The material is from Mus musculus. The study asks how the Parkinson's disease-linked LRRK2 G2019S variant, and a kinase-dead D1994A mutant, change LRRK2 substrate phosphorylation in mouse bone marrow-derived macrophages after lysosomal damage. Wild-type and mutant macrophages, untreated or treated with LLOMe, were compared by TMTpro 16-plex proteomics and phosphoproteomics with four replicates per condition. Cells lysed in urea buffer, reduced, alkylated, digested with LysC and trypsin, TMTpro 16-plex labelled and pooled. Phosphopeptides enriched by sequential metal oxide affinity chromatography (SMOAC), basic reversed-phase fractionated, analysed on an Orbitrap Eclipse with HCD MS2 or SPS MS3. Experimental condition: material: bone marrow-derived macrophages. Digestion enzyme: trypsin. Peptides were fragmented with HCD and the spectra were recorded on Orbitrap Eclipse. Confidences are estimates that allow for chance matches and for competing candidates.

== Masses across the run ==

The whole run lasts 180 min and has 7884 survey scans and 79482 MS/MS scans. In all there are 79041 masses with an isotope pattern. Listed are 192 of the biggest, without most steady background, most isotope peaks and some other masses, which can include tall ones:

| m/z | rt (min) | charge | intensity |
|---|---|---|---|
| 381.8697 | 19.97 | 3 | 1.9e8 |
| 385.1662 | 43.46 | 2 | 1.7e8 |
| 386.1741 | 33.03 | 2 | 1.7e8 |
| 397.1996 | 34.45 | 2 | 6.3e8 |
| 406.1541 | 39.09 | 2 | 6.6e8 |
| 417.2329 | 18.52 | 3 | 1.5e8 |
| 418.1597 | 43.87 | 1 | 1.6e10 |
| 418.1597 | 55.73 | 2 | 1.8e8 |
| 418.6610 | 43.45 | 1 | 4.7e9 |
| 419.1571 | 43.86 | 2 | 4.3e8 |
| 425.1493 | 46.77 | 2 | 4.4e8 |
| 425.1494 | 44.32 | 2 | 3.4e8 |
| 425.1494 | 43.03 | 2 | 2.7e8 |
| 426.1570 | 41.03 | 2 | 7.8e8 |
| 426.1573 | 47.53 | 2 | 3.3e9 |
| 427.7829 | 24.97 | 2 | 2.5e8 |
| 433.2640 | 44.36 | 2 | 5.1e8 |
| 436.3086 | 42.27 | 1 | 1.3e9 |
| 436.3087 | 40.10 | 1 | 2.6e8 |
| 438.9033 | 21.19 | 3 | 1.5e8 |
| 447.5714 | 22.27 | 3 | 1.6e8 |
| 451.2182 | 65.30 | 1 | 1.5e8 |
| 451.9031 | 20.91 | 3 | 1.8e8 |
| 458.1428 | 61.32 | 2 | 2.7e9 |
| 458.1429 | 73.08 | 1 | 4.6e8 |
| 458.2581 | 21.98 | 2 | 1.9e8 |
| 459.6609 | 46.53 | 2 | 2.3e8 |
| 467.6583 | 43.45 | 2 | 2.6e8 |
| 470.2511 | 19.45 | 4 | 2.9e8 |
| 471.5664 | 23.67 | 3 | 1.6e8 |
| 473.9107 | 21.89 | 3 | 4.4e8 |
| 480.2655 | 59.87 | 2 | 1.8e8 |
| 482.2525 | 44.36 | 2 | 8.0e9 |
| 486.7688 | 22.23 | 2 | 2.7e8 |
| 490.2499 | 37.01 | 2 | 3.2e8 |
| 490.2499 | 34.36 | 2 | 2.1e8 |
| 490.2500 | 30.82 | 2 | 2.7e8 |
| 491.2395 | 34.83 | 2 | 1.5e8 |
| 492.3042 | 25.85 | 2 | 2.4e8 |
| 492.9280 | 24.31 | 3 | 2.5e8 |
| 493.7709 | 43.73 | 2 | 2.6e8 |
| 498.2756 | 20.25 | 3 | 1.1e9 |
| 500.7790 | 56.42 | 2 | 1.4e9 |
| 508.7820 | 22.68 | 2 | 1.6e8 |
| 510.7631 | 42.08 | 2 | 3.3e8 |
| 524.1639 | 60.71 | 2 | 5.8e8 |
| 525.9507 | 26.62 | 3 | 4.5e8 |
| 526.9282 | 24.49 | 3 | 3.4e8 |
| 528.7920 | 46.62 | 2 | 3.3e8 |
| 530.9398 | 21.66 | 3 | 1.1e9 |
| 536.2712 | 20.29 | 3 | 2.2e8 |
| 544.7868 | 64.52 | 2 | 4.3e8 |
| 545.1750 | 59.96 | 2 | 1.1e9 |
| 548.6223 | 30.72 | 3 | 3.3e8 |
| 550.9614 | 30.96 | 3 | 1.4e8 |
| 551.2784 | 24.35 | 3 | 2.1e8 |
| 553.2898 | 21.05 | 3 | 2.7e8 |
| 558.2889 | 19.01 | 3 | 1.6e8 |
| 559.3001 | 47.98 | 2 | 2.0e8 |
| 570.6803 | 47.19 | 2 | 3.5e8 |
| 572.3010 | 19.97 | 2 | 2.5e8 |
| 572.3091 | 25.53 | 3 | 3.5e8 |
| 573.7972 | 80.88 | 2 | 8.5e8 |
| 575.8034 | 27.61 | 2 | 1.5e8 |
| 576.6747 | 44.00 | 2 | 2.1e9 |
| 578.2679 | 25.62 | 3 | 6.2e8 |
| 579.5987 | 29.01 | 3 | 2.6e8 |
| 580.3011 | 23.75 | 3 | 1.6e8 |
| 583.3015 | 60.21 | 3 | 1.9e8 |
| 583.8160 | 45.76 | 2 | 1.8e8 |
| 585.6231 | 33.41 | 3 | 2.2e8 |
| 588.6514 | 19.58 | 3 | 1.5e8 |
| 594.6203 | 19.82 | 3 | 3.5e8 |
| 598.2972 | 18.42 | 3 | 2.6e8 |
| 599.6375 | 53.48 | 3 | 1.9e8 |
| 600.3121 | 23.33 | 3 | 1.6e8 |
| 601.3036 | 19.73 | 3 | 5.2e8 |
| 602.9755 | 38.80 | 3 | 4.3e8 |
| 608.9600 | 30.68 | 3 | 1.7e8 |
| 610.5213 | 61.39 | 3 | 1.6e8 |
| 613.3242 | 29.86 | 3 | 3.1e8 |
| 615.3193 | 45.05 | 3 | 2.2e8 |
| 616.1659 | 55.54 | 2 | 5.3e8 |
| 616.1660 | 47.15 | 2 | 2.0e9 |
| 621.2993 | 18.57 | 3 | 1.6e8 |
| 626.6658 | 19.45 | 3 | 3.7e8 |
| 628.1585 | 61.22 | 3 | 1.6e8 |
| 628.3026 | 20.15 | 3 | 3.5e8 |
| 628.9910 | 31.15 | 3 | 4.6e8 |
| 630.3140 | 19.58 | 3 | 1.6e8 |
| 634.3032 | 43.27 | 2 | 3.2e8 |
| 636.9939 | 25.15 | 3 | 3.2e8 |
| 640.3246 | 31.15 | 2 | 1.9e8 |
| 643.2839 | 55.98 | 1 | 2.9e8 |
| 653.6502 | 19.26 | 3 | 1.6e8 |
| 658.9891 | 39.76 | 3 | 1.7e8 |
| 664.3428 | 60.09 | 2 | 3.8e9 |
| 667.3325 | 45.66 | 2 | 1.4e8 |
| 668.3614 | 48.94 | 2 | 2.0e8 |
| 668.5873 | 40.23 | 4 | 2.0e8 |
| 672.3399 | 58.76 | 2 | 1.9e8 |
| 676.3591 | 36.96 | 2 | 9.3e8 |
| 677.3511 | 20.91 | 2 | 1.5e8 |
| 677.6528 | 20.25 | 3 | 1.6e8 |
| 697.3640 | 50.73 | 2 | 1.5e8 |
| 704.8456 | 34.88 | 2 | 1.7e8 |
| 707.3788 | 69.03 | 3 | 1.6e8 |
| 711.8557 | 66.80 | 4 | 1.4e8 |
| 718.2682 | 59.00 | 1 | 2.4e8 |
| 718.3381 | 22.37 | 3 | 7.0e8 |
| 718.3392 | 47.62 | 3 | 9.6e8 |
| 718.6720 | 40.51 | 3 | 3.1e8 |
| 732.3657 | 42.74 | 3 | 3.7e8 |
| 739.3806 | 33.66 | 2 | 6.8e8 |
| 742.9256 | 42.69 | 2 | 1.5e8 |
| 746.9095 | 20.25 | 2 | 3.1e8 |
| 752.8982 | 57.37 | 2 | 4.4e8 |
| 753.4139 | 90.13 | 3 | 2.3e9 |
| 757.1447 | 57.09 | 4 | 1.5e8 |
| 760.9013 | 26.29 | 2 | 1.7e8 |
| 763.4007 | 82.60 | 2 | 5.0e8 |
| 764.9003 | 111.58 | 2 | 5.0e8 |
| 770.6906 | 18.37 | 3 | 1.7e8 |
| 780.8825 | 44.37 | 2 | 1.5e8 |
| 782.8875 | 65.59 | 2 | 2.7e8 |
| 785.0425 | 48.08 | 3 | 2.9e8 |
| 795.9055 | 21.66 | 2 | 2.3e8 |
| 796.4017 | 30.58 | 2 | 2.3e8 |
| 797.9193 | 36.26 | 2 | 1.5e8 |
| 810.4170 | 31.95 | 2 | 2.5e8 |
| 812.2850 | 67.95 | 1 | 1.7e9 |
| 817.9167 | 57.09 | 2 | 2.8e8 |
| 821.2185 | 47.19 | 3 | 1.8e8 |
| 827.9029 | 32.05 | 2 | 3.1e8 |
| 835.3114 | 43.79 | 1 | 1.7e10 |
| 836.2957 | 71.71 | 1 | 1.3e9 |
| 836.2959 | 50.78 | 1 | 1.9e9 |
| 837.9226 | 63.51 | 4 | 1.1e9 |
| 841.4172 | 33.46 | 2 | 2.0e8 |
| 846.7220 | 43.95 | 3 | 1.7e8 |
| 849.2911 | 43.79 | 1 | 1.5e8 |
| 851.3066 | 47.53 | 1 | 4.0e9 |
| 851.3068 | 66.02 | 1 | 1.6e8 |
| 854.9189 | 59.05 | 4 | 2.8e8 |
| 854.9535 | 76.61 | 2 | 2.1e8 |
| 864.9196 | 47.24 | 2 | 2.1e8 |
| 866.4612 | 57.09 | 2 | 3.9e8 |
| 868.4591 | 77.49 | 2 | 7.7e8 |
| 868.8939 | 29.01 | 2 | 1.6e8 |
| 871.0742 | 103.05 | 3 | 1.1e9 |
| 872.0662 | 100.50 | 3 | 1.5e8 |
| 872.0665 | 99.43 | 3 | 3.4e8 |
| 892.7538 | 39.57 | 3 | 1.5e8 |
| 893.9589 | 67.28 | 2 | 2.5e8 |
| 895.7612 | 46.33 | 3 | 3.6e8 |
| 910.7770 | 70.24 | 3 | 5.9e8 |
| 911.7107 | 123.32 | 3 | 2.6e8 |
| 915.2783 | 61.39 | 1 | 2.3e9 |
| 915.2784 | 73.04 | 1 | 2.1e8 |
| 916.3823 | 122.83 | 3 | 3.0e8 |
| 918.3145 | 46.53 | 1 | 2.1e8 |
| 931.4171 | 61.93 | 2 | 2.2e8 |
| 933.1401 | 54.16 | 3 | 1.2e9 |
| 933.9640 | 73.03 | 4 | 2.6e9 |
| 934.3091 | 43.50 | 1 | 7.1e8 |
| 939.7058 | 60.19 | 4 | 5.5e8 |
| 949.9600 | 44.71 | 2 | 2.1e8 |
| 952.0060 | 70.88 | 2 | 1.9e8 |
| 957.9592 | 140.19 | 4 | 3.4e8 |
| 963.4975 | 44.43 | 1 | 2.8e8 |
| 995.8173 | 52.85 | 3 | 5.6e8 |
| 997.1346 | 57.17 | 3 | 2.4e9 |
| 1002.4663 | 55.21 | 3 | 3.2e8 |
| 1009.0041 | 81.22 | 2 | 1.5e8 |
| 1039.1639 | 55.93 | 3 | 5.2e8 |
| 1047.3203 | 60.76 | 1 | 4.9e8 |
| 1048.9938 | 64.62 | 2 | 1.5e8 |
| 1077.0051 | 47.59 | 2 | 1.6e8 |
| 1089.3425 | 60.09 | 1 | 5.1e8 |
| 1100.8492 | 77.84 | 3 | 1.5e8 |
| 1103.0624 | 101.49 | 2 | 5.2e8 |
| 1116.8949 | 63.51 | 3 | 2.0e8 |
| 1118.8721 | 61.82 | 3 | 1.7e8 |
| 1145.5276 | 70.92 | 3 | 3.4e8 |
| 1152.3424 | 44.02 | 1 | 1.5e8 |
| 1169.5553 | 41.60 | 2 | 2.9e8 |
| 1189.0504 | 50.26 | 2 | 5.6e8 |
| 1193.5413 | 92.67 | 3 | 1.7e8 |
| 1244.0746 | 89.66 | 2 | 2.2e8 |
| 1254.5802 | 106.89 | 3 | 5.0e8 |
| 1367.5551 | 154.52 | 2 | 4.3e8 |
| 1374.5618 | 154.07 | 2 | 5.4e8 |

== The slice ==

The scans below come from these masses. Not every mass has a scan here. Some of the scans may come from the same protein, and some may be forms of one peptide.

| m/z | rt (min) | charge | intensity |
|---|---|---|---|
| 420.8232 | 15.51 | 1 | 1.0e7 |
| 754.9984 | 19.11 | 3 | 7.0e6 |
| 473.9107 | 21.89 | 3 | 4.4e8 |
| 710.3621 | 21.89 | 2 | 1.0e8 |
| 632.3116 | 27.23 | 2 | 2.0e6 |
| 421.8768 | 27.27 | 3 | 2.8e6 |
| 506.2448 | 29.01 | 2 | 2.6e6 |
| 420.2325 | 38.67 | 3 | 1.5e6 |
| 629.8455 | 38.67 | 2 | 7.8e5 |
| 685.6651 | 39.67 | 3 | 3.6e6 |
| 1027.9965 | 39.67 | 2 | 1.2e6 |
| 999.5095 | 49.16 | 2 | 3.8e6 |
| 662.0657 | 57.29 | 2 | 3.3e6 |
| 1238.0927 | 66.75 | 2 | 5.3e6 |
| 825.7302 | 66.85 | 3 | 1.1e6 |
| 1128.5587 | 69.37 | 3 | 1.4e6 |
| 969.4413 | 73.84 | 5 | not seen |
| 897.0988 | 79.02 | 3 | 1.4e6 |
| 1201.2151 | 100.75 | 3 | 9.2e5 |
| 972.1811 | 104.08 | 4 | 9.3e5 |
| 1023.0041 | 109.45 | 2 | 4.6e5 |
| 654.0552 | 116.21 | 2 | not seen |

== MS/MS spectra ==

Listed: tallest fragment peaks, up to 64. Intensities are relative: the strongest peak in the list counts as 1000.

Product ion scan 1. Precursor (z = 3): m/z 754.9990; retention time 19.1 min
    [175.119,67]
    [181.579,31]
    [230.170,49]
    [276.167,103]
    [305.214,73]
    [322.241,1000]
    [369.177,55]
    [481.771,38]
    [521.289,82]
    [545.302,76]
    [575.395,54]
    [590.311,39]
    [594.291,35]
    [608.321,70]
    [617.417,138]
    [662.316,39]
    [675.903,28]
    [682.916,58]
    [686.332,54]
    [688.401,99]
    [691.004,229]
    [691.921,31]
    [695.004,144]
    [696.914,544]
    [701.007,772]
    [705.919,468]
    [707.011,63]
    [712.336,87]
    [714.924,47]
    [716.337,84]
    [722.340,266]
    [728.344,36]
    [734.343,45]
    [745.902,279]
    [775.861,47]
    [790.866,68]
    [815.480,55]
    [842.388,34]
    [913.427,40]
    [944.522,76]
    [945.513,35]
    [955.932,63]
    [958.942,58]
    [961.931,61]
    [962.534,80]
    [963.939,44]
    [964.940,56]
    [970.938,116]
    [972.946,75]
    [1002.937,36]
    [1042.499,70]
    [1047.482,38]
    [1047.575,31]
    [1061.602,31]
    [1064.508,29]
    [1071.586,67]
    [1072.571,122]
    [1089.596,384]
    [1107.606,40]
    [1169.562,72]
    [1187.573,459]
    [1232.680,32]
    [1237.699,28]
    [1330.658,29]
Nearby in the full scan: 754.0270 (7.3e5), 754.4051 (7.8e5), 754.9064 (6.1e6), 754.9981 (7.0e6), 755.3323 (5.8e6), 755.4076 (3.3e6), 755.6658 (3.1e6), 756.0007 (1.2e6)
Fragment matches: 175.119 [y1+] | 276.167 [y2+] | 521.289 [b2+] | 608.321 [b3+] | 842.388 [b5+] | 1064.508 [y10-H3PO4+] | 662.316 [y13-H3PO4++] | 590.311 [b3-H2O+] | 722.340 [parent-H3PO4+++] | 305.214 [tag ion]
Call: (+304.21)-TDSM(+15.99)SSTASSTSNRSS(+79.97)TR
Confidence: very weak
Not ruled out: (+304.21)-TDSM(+15.99)SSTASSTSNRS(+79.97)STR (very weak); (+304.21)-TDSM(+15.99)SSTASSTS(+79.97)NRSSTR (very weak); (+304.21)-TDSM(+15.99)SSTASS(+79.97)TSNRSSTR (very weak)
These differ only in where the modification sits.

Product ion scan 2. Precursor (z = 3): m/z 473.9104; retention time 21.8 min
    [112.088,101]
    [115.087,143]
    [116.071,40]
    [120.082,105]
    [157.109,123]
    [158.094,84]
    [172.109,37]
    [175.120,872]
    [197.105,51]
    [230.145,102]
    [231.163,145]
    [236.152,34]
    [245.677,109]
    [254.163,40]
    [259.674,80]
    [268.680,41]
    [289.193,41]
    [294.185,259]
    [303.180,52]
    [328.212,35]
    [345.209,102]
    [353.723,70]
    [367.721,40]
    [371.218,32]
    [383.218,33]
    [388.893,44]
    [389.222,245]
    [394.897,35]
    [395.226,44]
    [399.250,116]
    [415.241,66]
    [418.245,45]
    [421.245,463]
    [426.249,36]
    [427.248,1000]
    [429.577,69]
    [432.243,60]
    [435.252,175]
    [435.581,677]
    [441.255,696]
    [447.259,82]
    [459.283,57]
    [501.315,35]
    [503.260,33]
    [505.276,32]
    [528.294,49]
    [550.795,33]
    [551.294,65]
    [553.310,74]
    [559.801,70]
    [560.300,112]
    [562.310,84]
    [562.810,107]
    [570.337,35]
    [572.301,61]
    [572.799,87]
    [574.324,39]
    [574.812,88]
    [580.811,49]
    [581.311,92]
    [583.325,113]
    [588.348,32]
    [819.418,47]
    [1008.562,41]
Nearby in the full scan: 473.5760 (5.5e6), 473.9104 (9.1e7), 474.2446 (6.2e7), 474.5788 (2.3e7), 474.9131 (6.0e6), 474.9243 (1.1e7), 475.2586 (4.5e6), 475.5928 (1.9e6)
Fragment matches: 175.120 [y1+] | 459.283 [y4+] | 230.145 [y4++] | 231.163 [b1++] | 259.674 [b2++] | 157.109 [y1-H2O+] | 158.094 [y1-NH3+] | 371.218 [y3-NH3+] | 501.315 [b2-NH3+] | 294.185 [b3-H3PO4++] | 367.721 [b4-H3PO4++] | 432.243 [b5-H3PO4++] | 574.324 [b8-H3PO4++] | 441.255 [parent-H3PO4+++] | 112.088 [Imm-R-NH3] | 120.082 [Imm-F]
Call: (+304.21)-RGS(+79.97)FEAGRR
Confidence: very strong

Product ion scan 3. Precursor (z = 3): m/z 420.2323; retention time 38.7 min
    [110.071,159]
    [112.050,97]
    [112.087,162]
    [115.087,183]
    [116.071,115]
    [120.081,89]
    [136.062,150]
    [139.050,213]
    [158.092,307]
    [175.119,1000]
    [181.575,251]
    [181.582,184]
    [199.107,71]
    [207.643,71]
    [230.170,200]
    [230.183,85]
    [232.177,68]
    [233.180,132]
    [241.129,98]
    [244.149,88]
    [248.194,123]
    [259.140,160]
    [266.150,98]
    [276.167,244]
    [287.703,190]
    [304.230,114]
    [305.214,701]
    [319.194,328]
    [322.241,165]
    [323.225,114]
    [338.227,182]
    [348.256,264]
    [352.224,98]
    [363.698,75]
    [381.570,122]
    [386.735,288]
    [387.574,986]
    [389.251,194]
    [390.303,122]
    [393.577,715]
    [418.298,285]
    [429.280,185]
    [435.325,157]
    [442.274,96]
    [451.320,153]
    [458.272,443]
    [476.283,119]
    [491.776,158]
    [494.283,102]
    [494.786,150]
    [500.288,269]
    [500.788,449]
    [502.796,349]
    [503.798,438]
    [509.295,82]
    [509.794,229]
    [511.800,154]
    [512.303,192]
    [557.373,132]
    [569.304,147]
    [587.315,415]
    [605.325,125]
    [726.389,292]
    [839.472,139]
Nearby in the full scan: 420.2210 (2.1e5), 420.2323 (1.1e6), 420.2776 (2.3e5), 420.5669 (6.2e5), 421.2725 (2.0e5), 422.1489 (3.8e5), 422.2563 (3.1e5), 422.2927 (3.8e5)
Fragment matches: 175.119 [y1+] | 276.167 [y2+] | 389.251 [y3+] | 418.298 [b1+] | 287.703 [b2++] | 352.224 [b3++] | 158.092 [y1-NH3+] | 259.140 [y2-NH3+] | 458.272 [y4-H3PO4+] | 587.315 [y5-H3PO4+] | 557.373 [b2-NH3+] | 386.735 [b4-H3PO4++] | 390.303 [a1+] | 387.574 [parent-H3PO4+++] | 112.087 [Imm-R-NH3] | 305.214 [tag ion]
Call: (+304.21)-LRES(+79.97)ITR
Confidence: very strong

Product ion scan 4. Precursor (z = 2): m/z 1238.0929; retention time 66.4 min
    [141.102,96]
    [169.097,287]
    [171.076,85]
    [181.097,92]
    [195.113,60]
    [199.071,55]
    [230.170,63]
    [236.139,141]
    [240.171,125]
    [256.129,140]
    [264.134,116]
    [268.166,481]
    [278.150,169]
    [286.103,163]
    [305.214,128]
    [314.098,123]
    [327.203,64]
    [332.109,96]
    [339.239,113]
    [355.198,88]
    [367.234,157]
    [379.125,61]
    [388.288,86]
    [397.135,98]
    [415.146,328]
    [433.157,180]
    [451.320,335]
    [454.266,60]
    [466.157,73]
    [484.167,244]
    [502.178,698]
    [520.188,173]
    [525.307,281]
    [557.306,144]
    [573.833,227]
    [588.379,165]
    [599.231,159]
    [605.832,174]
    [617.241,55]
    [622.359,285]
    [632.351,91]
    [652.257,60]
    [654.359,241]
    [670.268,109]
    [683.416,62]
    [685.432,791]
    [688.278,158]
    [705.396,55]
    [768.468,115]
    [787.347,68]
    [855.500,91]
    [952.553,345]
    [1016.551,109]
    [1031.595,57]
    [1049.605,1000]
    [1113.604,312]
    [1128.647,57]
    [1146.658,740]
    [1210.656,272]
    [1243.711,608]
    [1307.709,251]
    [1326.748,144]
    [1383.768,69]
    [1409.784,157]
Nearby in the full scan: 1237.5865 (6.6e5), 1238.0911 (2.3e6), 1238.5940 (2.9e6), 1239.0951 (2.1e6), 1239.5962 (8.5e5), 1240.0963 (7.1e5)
Fragment matches: 451.320 [y1+] | 588.379 [y2+] | 685.432 [y3+] | 1016.551 [y6+] | 1113.604 [y7+] | 1210.656 [y8+] | 1307.709 [y9+] | 332.109 [b3+] | 433.157 [b4+] | 520.188 [b5+] | 617.241 [b6+] | 688.278 [b7+] | 787.347 [b8+] | 768.468 [y4-CH4SO+] | 855.500 [y5-CH4SO+] | 952.553 [y6-CH4SO+] | 1049.605 [y7-CH4SO+] | 1146.658 [y8-CH4SO+] | 1243.711 [y9-CH4SO+] | 199.071 [b2-H2O+] | 314.098 [b3-H2O+] | 415.146 [b4-H2O+] | 502.178 [b5-H2O+] | 599.231 [b6-H2O+] | 670.268 [b7-H2O+] | 256.129 [internal SPA] | 268.166 [internal PAV] | 355.198 [internal SPAV] | 367.234 [internal PAVV] | 305.214 [tag ion]
Call: (+42.01)-SSDTSPAVVTT(+79.97)PPPPSM(+15.99)PHK(+304.21)
Confidence: moderate
Not ruled out: (+42.01)-SSDTSPAVVT(+79.97)TPPPPSM(+15.99)PHK(+304.21) (very weak)
These differ only in where the modification sits.

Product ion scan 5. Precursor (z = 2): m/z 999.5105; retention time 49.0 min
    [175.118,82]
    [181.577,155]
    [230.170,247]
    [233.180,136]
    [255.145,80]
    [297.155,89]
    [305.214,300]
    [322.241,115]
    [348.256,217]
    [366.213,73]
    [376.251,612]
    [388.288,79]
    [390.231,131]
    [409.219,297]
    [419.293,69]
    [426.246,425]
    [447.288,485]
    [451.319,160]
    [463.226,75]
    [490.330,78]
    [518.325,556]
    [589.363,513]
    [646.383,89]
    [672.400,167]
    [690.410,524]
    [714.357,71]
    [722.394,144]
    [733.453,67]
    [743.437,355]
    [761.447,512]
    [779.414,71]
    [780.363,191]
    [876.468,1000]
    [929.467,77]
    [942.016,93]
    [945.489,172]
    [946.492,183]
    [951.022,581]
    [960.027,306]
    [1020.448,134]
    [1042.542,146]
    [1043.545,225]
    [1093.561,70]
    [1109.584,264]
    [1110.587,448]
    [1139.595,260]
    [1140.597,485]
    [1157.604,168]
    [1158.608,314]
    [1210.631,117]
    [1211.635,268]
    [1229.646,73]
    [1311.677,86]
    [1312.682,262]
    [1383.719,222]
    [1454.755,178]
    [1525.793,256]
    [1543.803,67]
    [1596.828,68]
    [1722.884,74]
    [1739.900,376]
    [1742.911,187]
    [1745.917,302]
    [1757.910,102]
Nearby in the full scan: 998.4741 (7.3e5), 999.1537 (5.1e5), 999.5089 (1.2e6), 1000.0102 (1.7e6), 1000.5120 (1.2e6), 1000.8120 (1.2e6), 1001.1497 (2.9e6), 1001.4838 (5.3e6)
Fragment matches: 175.118 [y1+] | 426.246 [y4+] | 722.394 [y7+] | 779.414 [y8+] | 876.468 [y9+] | 376.251 [b1+] | 447.288 [b2+] | 518.325 [b3+] | 589.363 [b4+] | 690.410 [b5+] | 761.447 [b6+] | 255.145 [y2-NH3+] | 409.219 [y4-NH3+] | 945.489 [y10-H3PO4+] | 1042.542 [y11-H3PO4+] | 1139.595 [y12-H3PO4+] | 1210.631 [y13-H3PO4+] | 1311.677 [y14-H3PO4+] | 672.400 [b5-H2O+] | 743.437 [b6-H2O+] | 348.256 [a1+] | 419.293 [a2+] | 490.330 [a3+] | 733.453 [a6+] | 297.155 [internal PAQ] | 305.214 [tag ion] | 946.492 [y10-H3PO4+ 13C]
Call: (+304.21)-AAAATAPPS(+79.97)PGPAQPGPR
Confidence: very strong

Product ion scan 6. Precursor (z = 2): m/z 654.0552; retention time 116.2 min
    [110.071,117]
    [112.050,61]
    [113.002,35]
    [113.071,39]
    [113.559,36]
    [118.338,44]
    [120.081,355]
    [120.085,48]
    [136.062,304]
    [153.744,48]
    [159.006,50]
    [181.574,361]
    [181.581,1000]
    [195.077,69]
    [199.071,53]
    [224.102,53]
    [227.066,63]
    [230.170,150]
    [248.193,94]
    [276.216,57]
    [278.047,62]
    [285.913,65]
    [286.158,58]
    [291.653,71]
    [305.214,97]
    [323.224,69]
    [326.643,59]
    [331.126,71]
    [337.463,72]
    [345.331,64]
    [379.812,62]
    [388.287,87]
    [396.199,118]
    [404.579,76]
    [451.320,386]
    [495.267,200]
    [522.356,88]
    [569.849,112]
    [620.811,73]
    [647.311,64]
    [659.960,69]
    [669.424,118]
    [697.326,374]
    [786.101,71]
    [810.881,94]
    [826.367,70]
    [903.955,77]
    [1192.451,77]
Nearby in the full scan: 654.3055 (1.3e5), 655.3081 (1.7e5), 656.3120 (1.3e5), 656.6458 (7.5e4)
Fragment matches: no ion series assigned
Call: unassigned

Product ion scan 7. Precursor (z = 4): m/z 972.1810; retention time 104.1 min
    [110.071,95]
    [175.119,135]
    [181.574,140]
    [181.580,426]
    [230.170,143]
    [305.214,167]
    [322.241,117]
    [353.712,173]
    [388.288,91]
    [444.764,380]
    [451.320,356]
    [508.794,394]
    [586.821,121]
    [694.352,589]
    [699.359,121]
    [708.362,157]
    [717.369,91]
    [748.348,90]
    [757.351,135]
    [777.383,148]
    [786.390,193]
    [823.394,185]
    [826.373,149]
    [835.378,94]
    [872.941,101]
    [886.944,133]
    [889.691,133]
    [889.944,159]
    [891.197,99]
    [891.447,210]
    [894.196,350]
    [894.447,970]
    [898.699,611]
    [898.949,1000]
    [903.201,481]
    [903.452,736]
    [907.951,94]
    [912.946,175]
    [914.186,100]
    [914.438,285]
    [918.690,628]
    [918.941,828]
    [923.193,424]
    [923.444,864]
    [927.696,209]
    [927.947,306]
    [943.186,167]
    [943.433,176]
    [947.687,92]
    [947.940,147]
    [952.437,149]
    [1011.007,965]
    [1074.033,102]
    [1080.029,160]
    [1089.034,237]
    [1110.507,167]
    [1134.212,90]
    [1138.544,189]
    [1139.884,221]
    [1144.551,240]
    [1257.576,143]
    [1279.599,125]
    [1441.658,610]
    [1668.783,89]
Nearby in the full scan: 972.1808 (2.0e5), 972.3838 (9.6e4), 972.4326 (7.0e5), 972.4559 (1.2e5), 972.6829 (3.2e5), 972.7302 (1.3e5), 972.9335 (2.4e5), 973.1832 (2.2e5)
Fragment matches: 175.119 [y1+] | 694.352 [y6+] | 823.394 [y7+] | 952.437 [y8+] | 1110.507 [y10+] | 1257.576 [y11+] | 1441.658 [y13+] | 1668.783 [y15+] | 912.946 [y16++] | 1011.007 [y18++] | 353.712 [b4++] | 1089.034 [y20-H3PO4++] | 444.764 [b6-H3PO4++] | 508.794 [b7-H3PO4++] | 757.351 [b11-H3PO4++] | 947.687 [parent-H3PO4++++] | 305.214 [tag ion] | 947.940 [parent-H3PO4++++ 13C]
Call: (+304.21)-SSARLS(+79.97)QS(+79.97)SQDSS(+79.97)PVRNLPSFGTEEPAYSTR
Confidence: weak
Not ruled out: (+304.21)-SSARLS(+79.97)QSS(+79.97)QDSS(+79.97)PVRNLPSFGTEEPAYSTR (weak)
These differ only in where the modification sits.

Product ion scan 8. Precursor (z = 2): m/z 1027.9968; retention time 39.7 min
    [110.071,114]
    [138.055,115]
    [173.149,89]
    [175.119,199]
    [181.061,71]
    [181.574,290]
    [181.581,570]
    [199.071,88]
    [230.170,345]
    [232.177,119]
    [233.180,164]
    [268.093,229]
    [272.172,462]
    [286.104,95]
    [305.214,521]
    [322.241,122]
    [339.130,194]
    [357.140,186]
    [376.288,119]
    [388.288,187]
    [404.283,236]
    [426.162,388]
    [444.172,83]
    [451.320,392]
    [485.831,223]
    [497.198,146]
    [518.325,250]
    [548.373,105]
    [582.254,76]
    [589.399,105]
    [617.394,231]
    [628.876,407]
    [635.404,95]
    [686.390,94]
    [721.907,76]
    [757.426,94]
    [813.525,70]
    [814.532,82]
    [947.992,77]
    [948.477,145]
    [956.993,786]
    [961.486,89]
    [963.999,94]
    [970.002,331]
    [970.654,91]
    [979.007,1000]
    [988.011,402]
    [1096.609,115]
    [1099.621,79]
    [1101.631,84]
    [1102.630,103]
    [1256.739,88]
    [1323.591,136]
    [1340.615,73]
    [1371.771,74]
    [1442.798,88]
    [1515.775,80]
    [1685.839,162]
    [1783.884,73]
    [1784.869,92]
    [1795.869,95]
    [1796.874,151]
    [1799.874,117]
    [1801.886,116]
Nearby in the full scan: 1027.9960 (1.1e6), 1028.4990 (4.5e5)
Fragment matches: 175.119 [y1+] | 272.172 [y2+] | 404.283 [b1+] | 518.325 [b2+] | 617.394 [b3+] | 1515.775 [b11+] | 1340.615 [y12-H3PO4+] | 1685.839 [b13-H3PO4+] | 376.288 [a1+] | 589.399 [a3+] | 979.007 [parent-H3PO4++] | 305.214 [tag ion]
Call: (+304.21)-VNVPEESRNGETS(+79.97)PR
Confidence: strong

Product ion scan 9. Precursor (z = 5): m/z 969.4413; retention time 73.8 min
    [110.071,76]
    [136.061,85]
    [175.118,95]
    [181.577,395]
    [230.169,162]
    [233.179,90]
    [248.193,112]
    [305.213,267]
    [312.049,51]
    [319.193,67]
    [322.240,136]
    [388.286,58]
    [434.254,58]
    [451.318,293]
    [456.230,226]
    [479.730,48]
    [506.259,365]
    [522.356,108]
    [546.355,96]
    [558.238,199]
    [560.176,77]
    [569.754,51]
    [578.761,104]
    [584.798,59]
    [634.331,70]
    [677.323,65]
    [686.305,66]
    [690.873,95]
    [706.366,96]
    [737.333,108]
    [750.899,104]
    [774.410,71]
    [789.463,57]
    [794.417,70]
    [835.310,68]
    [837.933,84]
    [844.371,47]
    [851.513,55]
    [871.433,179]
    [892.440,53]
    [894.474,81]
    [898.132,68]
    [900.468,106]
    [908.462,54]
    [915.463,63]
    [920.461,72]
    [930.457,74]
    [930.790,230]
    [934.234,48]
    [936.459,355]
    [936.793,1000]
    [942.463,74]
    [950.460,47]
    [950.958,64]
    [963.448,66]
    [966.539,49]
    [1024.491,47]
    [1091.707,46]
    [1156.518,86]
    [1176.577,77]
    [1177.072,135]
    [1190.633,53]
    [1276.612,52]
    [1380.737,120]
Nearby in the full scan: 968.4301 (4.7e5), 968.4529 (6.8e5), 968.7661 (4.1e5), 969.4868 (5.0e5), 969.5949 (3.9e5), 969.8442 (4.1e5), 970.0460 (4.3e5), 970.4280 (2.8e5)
Fragment matches: 451.318 [y1+] | 522.356 [y2+] | 851.513 [y5+] | 966.539 [y6+] | 1190.633 [y8+] | 750.899 [y11++] | 794.417 [y12++] | 837.933 [y13++] | 894.474 [y14++] | 706.366 [b4+] | 479.730 [b6++] | 1156.518 [b8-H3PO4+] | 578.761 [b8-H3PO4++] | 844.371 [b12-H3PO4++] | 110.071 [Imm-H] | 305.213 [tag ion]
Call: (+304.21)-NTADHDES(+79.97)PPRT(+79.97)PTGNAPSSESDIDISSPNVSHDESIAK(+304.21)
Confidence: very weak
Not ruled out: (+304.21)-NTADHDES(+79.97)PPRTPTGNAPSSES(+79.97)DIDISSPNVSHDESIAK(+304.21) (very weak); (+304.21)-NTADHDES(+79.97)PPRTPTGNAPSS(+79.97)ESDIDISSPNVSHDESIAK(+304.21) (very weak); (+304.21)-NTADHDES(+79.97)PPRTPTGNAPS(+79.97)SESDIDISSPNVSHDESIAK(+304.21) (very weak)
These differ only in where the modification sits.

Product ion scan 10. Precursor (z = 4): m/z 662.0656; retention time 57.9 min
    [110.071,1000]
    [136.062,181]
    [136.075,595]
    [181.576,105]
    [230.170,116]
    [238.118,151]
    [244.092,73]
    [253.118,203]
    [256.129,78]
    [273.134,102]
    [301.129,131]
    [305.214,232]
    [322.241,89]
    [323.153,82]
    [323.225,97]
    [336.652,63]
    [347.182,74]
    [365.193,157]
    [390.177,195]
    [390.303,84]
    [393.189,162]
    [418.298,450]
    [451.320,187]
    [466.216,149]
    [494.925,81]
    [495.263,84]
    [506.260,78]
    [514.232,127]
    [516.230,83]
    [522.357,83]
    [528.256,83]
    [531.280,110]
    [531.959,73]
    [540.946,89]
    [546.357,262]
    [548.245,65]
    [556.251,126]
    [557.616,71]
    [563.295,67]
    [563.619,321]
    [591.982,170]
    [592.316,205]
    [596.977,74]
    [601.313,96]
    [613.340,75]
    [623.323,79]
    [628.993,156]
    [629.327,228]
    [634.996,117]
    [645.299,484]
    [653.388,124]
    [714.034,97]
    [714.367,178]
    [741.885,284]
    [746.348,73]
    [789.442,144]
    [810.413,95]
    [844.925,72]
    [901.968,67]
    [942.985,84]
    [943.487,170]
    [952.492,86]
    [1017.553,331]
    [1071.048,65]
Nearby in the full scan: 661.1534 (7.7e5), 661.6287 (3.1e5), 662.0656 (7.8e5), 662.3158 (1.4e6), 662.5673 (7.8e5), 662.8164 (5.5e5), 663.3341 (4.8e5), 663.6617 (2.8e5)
Fragment matches: 253.118 [y2+] | 390.177 [y3+] | 548.245 [y5+] | 645.299 [y6+] | 323.153 [y6++] | 746.348 [y7+] | 418.298 [b1+] | 546.357 [b2+] | 789.442 [b4+] | 1017.553 [b6+] | 741.885 [b10++] | 494.925 [b10+++] | 810.413 [b11++] | 844.925 [b12-H3PO4++] | 390.303 [a1+] | 238.118 [internal TPG-H2O] | 244.092 [internal QD] | 256.129 [internal TPG] | 273.134 [internal HY-CO] | 301.129 [internal HY] | 393.189 [internal PGTH] | 466.216 [internal DHRG] | 556.251 [internal PGTHY] | 110.071 [Imm-H] | 136.075 [Imm-Y] | 305.214 [tag ion] | 495.263 [b10+++ 13C]
Call: (+304.21)-LQDQLDHRGDHS(+79.97)LTPGTHYA
Confidence: very strong

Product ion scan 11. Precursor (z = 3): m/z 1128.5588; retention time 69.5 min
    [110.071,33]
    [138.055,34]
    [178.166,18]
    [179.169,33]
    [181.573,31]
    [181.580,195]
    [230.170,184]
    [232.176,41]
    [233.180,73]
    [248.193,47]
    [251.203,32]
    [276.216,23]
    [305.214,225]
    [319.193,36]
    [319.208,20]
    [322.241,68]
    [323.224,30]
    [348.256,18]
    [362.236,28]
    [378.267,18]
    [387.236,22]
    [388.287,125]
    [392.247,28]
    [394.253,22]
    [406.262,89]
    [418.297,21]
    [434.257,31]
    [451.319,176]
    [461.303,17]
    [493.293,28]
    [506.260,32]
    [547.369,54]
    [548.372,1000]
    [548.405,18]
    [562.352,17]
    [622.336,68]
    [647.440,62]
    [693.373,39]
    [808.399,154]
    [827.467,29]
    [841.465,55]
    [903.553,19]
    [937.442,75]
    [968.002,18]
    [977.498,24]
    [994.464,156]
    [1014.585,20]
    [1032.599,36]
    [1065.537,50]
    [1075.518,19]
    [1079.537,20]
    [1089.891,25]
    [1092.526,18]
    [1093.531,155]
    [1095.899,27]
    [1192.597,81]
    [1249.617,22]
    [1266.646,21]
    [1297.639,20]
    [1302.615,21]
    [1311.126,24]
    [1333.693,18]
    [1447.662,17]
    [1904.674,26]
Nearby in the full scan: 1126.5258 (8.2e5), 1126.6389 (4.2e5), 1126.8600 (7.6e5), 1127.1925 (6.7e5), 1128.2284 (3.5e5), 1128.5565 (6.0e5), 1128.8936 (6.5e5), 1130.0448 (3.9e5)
Fragment matches: 451.319 [y1+] | 548.372 [y2+] | 647.440 [y3+] | 903.553 [y5+] | 1032.599 [y6+] | 1333.693 [y9+] | 406.262 [b1+] | 493.293 [b2+] | 622.336 [b3+] | 693.373 [b4+] | 808.399 [b5+] | 937.442 [b6+] | 994.464 [b7+] | 1093.531 [b8+] | 1192.597 [b9+] | 1249.617 [b10+] | 841.465 [b11++] | 1014.585 [y6-H2O+] | 1075.518 [b8-H2O+] | 378.267 [a1+] | 1065.537 [a8+] | 1095.899 [parent-H3PO4+++] | 305.214 [tag ion]
Call: (+304.21)-TSEADEGVVGK(+304.21)SS(+79.97)DGEDEQQVPK(+304.21)
Confidence: weak
Not ruled out: (+304.21)-TSEADEGVVGK(+304.21)S(+79.97)SDGEDEQQVPK(+304.21) (weak)
These differ only in where the modification sits.

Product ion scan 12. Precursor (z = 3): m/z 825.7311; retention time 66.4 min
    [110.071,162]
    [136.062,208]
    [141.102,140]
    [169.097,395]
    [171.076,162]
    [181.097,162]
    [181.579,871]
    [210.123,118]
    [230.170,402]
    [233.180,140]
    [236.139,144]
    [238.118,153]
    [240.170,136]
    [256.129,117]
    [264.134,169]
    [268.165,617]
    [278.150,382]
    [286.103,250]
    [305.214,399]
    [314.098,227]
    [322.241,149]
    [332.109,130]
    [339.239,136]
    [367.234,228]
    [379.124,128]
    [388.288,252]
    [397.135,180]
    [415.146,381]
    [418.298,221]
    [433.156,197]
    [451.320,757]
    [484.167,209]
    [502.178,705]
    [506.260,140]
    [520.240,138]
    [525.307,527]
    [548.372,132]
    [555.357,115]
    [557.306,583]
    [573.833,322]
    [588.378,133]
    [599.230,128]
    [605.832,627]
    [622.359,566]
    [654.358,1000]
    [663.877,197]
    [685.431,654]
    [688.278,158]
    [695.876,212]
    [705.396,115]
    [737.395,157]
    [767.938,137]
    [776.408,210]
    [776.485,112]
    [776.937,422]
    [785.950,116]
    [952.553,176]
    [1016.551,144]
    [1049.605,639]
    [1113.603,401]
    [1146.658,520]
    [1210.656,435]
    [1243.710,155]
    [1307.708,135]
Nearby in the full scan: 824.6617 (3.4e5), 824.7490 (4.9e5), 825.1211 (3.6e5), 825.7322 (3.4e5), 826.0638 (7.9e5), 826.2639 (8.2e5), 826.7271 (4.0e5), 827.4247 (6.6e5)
Fragment matches: 451.320 [y1+] | 588.378 [y2+] | 685.431 [y3+] | 1016.551 [y6+] | 1113.603 [y7+] | 557.306 [y7++] | 1210.656 [y8+] | 605.832 [y8++] | 1307.708 [y9+] | 654.358 [y9++] | 332.109 [b3+] | 433.156 [b4+] | 688.278 [b7+] | 952.553 [y6-CH4SO+] | 1049.605 [y7-CH4SO+] | 525.307 [y7-CH4SO++] | 1146.658 [y8-CH4SO+] | 573.833 [y8-CH4SO++] | 1243.710 [y9-CH4SO+] | 622.359 [y9-CH4SO++] | 695.876 [y10-H3PO4++] | 314.098 [b3-H2O+] | 415.146 [b4-H2O+] | 502.178 [b5-H2O+] | 599.230 [b6-H2O+] | 238.118 [internal SPA-H2O] | 256.129 [internal SPA] | 268.165 [internal PAV] | 367.234 [internal PAVV] | 110.071 [Imm-H] | 305.214 [tag ion]
Call: (+42.01)-SSDTSPAVVTT(+79.97)PPPPSM(+15.99)PHK(+304.21)
Confidence: strong
Not ruled out: (+42.01)-SSDTS(+79.97)PAVVTTPPPPSM(+15.99)PHK(+304.21) (very weak)
These differ only in where the modification sits.

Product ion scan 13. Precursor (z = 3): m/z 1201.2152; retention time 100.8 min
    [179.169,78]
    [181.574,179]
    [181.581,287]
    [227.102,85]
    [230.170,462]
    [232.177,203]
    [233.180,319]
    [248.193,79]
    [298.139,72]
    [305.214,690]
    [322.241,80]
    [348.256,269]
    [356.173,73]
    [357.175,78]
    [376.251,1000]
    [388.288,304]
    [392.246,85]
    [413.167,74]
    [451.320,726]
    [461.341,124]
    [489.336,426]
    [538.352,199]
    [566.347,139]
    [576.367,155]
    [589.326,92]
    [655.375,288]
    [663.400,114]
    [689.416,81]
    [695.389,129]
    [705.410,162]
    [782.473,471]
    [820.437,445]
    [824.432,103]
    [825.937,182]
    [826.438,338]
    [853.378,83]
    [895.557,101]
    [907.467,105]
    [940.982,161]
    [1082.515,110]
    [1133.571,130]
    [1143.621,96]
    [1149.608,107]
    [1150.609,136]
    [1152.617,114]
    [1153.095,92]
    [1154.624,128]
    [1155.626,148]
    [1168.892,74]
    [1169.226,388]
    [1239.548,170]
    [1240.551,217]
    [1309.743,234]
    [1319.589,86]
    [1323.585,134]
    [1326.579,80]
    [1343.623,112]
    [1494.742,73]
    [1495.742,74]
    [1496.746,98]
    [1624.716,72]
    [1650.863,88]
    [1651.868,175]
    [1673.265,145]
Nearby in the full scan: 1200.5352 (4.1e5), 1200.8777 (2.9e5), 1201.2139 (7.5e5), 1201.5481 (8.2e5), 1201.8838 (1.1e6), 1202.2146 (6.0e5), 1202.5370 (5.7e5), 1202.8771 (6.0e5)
Fragment matches: 451.320 [y1+] | 538.352 [y2+] | 782.473 [y4+] | 895.557 [y5+] | 1309.743 [y8+] | 655.375 [y8++] | 1650.863 [y11+] | 825.937 [y11++] | 940.982 [y13++] | 1319.589 [y19++] | 376.251 [b1+] | 489.336 [b2+] | 576.367 [b3+] | 705.410 [b4+] | 820.437 [b5+] | 907.467 [b6+] | 1239.548 [b9+] | 1326.579 [b10+] | 348.256 [a1+] | 461.341 [a2+] | 227.102 [internal EP] | 305.214 [tag ion] | 826.438 [y11++ 13C] | 1240.551 [b9+ 13C]
Call: (+304.21)-AISEDSGC(+57.02)DSVT(+79.97)DTEPEDERELPFSK(+304.21)
Confidence: moderate
Not ruled out: (+304.21)-AISEDSGC(+57.02)DS(+79.97)VTDTEPEDERELPFSK(+304.21) (very weak); (+304.21)-AISEDSGC(+57.02)DSVTDT(+79.97)EPEDERELPFSK(+304.21) (very weak)
These differ only in where the modification sits.

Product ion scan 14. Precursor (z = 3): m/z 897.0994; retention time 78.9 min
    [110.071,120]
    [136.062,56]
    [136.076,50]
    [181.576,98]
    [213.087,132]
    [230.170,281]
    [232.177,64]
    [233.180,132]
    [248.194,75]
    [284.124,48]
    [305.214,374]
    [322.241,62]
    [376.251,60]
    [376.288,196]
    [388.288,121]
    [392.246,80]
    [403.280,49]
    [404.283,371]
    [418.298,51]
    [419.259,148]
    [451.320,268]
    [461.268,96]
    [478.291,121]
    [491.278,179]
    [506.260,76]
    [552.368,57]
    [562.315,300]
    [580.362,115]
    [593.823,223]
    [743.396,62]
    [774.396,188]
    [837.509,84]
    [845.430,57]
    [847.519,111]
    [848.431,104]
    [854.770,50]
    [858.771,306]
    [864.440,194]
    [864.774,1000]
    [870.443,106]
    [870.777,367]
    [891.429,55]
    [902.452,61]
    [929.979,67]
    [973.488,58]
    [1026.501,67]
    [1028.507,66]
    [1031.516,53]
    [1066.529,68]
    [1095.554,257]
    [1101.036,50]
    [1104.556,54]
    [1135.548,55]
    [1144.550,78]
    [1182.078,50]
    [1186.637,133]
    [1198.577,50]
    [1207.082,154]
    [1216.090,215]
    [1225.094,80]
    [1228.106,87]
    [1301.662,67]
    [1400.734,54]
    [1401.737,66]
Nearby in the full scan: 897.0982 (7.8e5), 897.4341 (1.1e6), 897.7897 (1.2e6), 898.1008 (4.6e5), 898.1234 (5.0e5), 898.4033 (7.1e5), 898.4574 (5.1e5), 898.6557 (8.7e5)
Fragment matches: 451.320 [y1+] | 552.368 [y2+] | 837.509 [y4+] | 419.259 [y4++] | 1186.637 [y7+] | 593.823 [y7++] | 1301.662 [y8+] | 1400.734 [y9+] | 392.246 [b1+] | 870.443 [y12-NH3++] | 1028.507 [y15-H3PO4++] | 461.268 [b2-H2O+] | 864.440 [parent-H3PO4+++] | 891.429 [parent-NH3+++] | 305.214 [tag ion] | 1401.737 [y9+ 13C]
Call: (+304.21)-SSGS(+79.97)ETEQVVDFSDRETK(+304.21)
Confidence: weak
Not ruled out: (+304.21)-SS(+79.97)GSETEQVVDFSDRETK(+304.21) (very weak); (+304.21)-SSGSET(+79.97)EQVVDFSDRETK(+304.21) (very weak)
These differ only in where the modification sits.

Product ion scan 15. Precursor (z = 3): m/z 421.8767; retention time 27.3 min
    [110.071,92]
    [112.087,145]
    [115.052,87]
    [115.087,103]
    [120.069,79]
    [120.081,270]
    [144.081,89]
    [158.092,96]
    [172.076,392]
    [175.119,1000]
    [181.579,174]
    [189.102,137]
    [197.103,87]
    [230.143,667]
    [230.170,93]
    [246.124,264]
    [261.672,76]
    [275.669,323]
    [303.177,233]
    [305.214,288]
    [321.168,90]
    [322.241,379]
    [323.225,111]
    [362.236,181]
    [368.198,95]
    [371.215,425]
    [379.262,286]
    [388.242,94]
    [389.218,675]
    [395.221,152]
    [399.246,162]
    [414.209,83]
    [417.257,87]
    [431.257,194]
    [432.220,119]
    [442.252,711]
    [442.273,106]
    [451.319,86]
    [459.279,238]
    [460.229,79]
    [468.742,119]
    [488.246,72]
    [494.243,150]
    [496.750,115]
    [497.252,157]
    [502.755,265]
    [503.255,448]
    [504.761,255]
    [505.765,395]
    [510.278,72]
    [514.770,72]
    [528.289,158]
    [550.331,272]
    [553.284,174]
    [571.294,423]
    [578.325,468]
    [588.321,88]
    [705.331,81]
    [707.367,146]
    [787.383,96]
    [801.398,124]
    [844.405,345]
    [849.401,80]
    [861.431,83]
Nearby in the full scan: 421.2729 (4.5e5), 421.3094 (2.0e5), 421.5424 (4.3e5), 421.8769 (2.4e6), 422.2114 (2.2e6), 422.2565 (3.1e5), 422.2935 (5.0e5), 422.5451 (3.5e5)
Relative to scan 2, this peptide measures about 156.10 Da lighter. Shared peaks include that scan's y1+, y4+ and y4++.
Fragment matches: 175.119 [y1+] | 388.242 [y3+] | 459.279 [y4+] | 230.143 [y4++] | 588.321 [y5+] | 368.198 [y6++] | 362.236 [b1+] | 158.092 [y1-NH3+] | 371.215 [y3-NH3+] | 442.252 [y4-NH3+] | 571.294 [y5-NH3+] | 431.257 [b2-H3PO4+] | 578.325 [b3-H3PO4+] | 707.367 [b4-H3PO4+] | 389.218 [parent-H3PO4+++] | 414.209 [internal EAGR] | 112.087 [Imm-R-NH3] | 120.081 [Imm-F] | 305.214 [tag ion]
Call: (+304.21)-GS(+79.97)FEAGRR
Confidence: very strong

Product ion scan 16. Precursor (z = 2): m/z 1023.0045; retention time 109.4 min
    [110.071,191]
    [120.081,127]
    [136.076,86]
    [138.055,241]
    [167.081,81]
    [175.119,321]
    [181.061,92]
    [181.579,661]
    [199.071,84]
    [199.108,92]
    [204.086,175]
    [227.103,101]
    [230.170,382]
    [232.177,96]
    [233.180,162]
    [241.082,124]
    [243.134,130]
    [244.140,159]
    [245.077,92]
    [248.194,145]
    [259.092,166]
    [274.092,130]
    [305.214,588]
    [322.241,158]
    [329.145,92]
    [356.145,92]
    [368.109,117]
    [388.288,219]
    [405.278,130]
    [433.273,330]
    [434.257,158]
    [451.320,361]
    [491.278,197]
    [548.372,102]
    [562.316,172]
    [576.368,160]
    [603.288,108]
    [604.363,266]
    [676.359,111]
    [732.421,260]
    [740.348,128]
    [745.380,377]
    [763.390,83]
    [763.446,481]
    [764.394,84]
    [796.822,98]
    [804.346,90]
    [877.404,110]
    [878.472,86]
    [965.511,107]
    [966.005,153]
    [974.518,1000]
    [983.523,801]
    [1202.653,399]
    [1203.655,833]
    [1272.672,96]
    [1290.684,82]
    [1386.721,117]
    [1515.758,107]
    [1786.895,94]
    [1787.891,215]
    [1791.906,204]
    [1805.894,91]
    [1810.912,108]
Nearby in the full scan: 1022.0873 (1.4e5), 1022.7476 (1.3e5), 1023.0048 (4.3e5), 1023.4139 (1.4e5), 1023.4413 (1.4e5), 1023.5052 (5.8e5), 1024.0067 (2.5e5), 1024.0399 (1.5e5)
Fragment matches: 175.119 [y1+] | 763.446 [y6+] | 878.472 [y7+] | 1202.653 [y10+] | 433.273 [b1+] | 562.316 [b2+] | 676.359 [b3+] | 745.380 [b4-H3PO4+] | 405.278 [a1+] | 136.076 [Imm-Y] | 305.214 [tag ion]
Call: (+304.21)-QENS(+79.97)PNLDVYNVIR
Confidence: very strong

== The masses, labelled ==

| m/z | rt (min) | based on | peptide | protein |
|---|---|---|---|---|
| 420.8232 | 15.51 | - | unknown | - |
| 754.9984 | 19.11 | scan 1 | (+304.21)-TDSM(+15.99)SSTASSTSNRSS(+79.97)TR (only a guess) | Pik3ap1, if the peptide is right |
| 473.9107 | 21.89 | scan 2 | (+304.21)-RGS(+79.97)FEAGRR | Arln |
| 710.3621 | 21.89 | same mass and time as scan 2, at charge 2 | (+304.21)-RGS(+79.97)FEAGRR | Arln |
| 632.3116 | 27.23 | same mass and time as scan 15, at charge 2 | (+304.21)-GS(+79.97)FEAGRR | Arln |
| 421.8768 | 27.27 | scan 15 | (+304.21)-GS(+79.97)FEAGRR | Arln |
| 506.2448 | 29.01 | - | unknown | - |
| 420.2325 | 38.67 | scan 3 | (+304.21)-LRES(+79.97)ITR | Pik3ap1 |
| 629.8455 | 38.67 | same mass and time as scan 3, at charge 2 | (+304.21)-LRES(+79.97)ITR | Pik3ap1 |
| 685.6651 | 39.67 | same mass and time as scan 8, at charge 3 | (+304.21)-VNVPEESRNGETS(+79.97)PR | Add3 |
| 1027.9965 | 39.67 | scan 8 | (+304.21)-VNVPEESRNGETS(+79.97)PR | Add3 |
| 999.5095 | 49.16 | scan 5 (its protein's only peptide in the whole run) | (+304.21)-AAAATAPPS(+79.97)PGPAQPGPR | Samd1 (rests on one peptide) |
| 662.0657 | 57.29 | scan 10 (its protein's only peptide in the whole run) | (+304.21)-LQDQLDHRGDHS(+79.97)LTPGTHYA | Orai1 (rests on one peptide) |
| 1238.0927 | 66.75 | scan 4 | (+42.01)-SSDTSPAVVTT(+79.97)PPPPSM(+15.99)PHK(+304.21) (site uncertain) | Add3 |
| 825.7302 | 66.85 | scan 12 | (+42.01)-SSDTSPAVVTT(+79.97)PPPPSM(+15.99)PHK(+304.21) (site uncertain) | Add3 |
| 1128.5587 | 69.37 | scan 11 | (+304.21)-TSEADEGVVGK(+304.21)SS(+79.97)DGEDEQQVPK(+304.21) (site uncertain) | Nfil3 |
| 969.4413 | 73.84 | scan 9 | (+304.21)-NTADHDES(+79.97)PPRT(+79.97)PTGNAPSSESDIDISSPNVSHDESIAK(+304.21) (site uncertain) | Kat7 |
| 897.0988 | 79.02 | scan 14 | (+304.21)-SSGS(+79.97)ETEQVVDFSDRETK(+304.21) (site uncertain) | Kat7 |
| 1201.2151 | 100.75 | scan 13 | (+304.21)-AISEDSGC(+57.02)DSVT(+79.97)DTEPEDERELPFSK(+304.21) (site uncertain) | Pik3ap1 |
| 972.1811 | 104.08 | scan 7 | (+304.21)-SSARLS(+79.97)QS(+79.97)SQDSS(+79.97)PVRNLPSFGTEEPAYSTR (only a guess) | Kat7, if the peptide is right |
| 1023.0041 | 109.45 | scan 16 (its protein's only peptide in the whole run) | (+304.21)-QENS(+79.97)PNLDVYNVIR | Layn (rests on one peptide) |
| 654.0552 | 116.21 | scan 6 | unknown | - |

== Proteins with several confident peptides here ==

- Scans 2 and 15: 2 peptides of Sarcoplasmic/endoplasmic reticulum calcium ATPase regulator ARLN (Arln, Q99M08). These scans cover residues 17-25 of its 65 residues.
- Scans 3 and 13: 2 peptides of Phosphoinositide 3-kinase adapter protein 1 (Pik3ap1, Q9EQ32). These scans cover residues 141-166 and 653-659 of its 811 residues. Scan 1 may belong here too.
- Scans 4, 8 and 12: 2 peptides of Gamma-adducin (Add3, Q9QYB5). These scans cover residues 2-21 and 449-463 of its 706 residues.
- Scans 9 and 14: 2 peptides of Histone acetyltransferase KAT7 (Kat7, Q5SVQ0). These scans cover residues 101-157 of its 613 residues. Scan 7 may belong here too.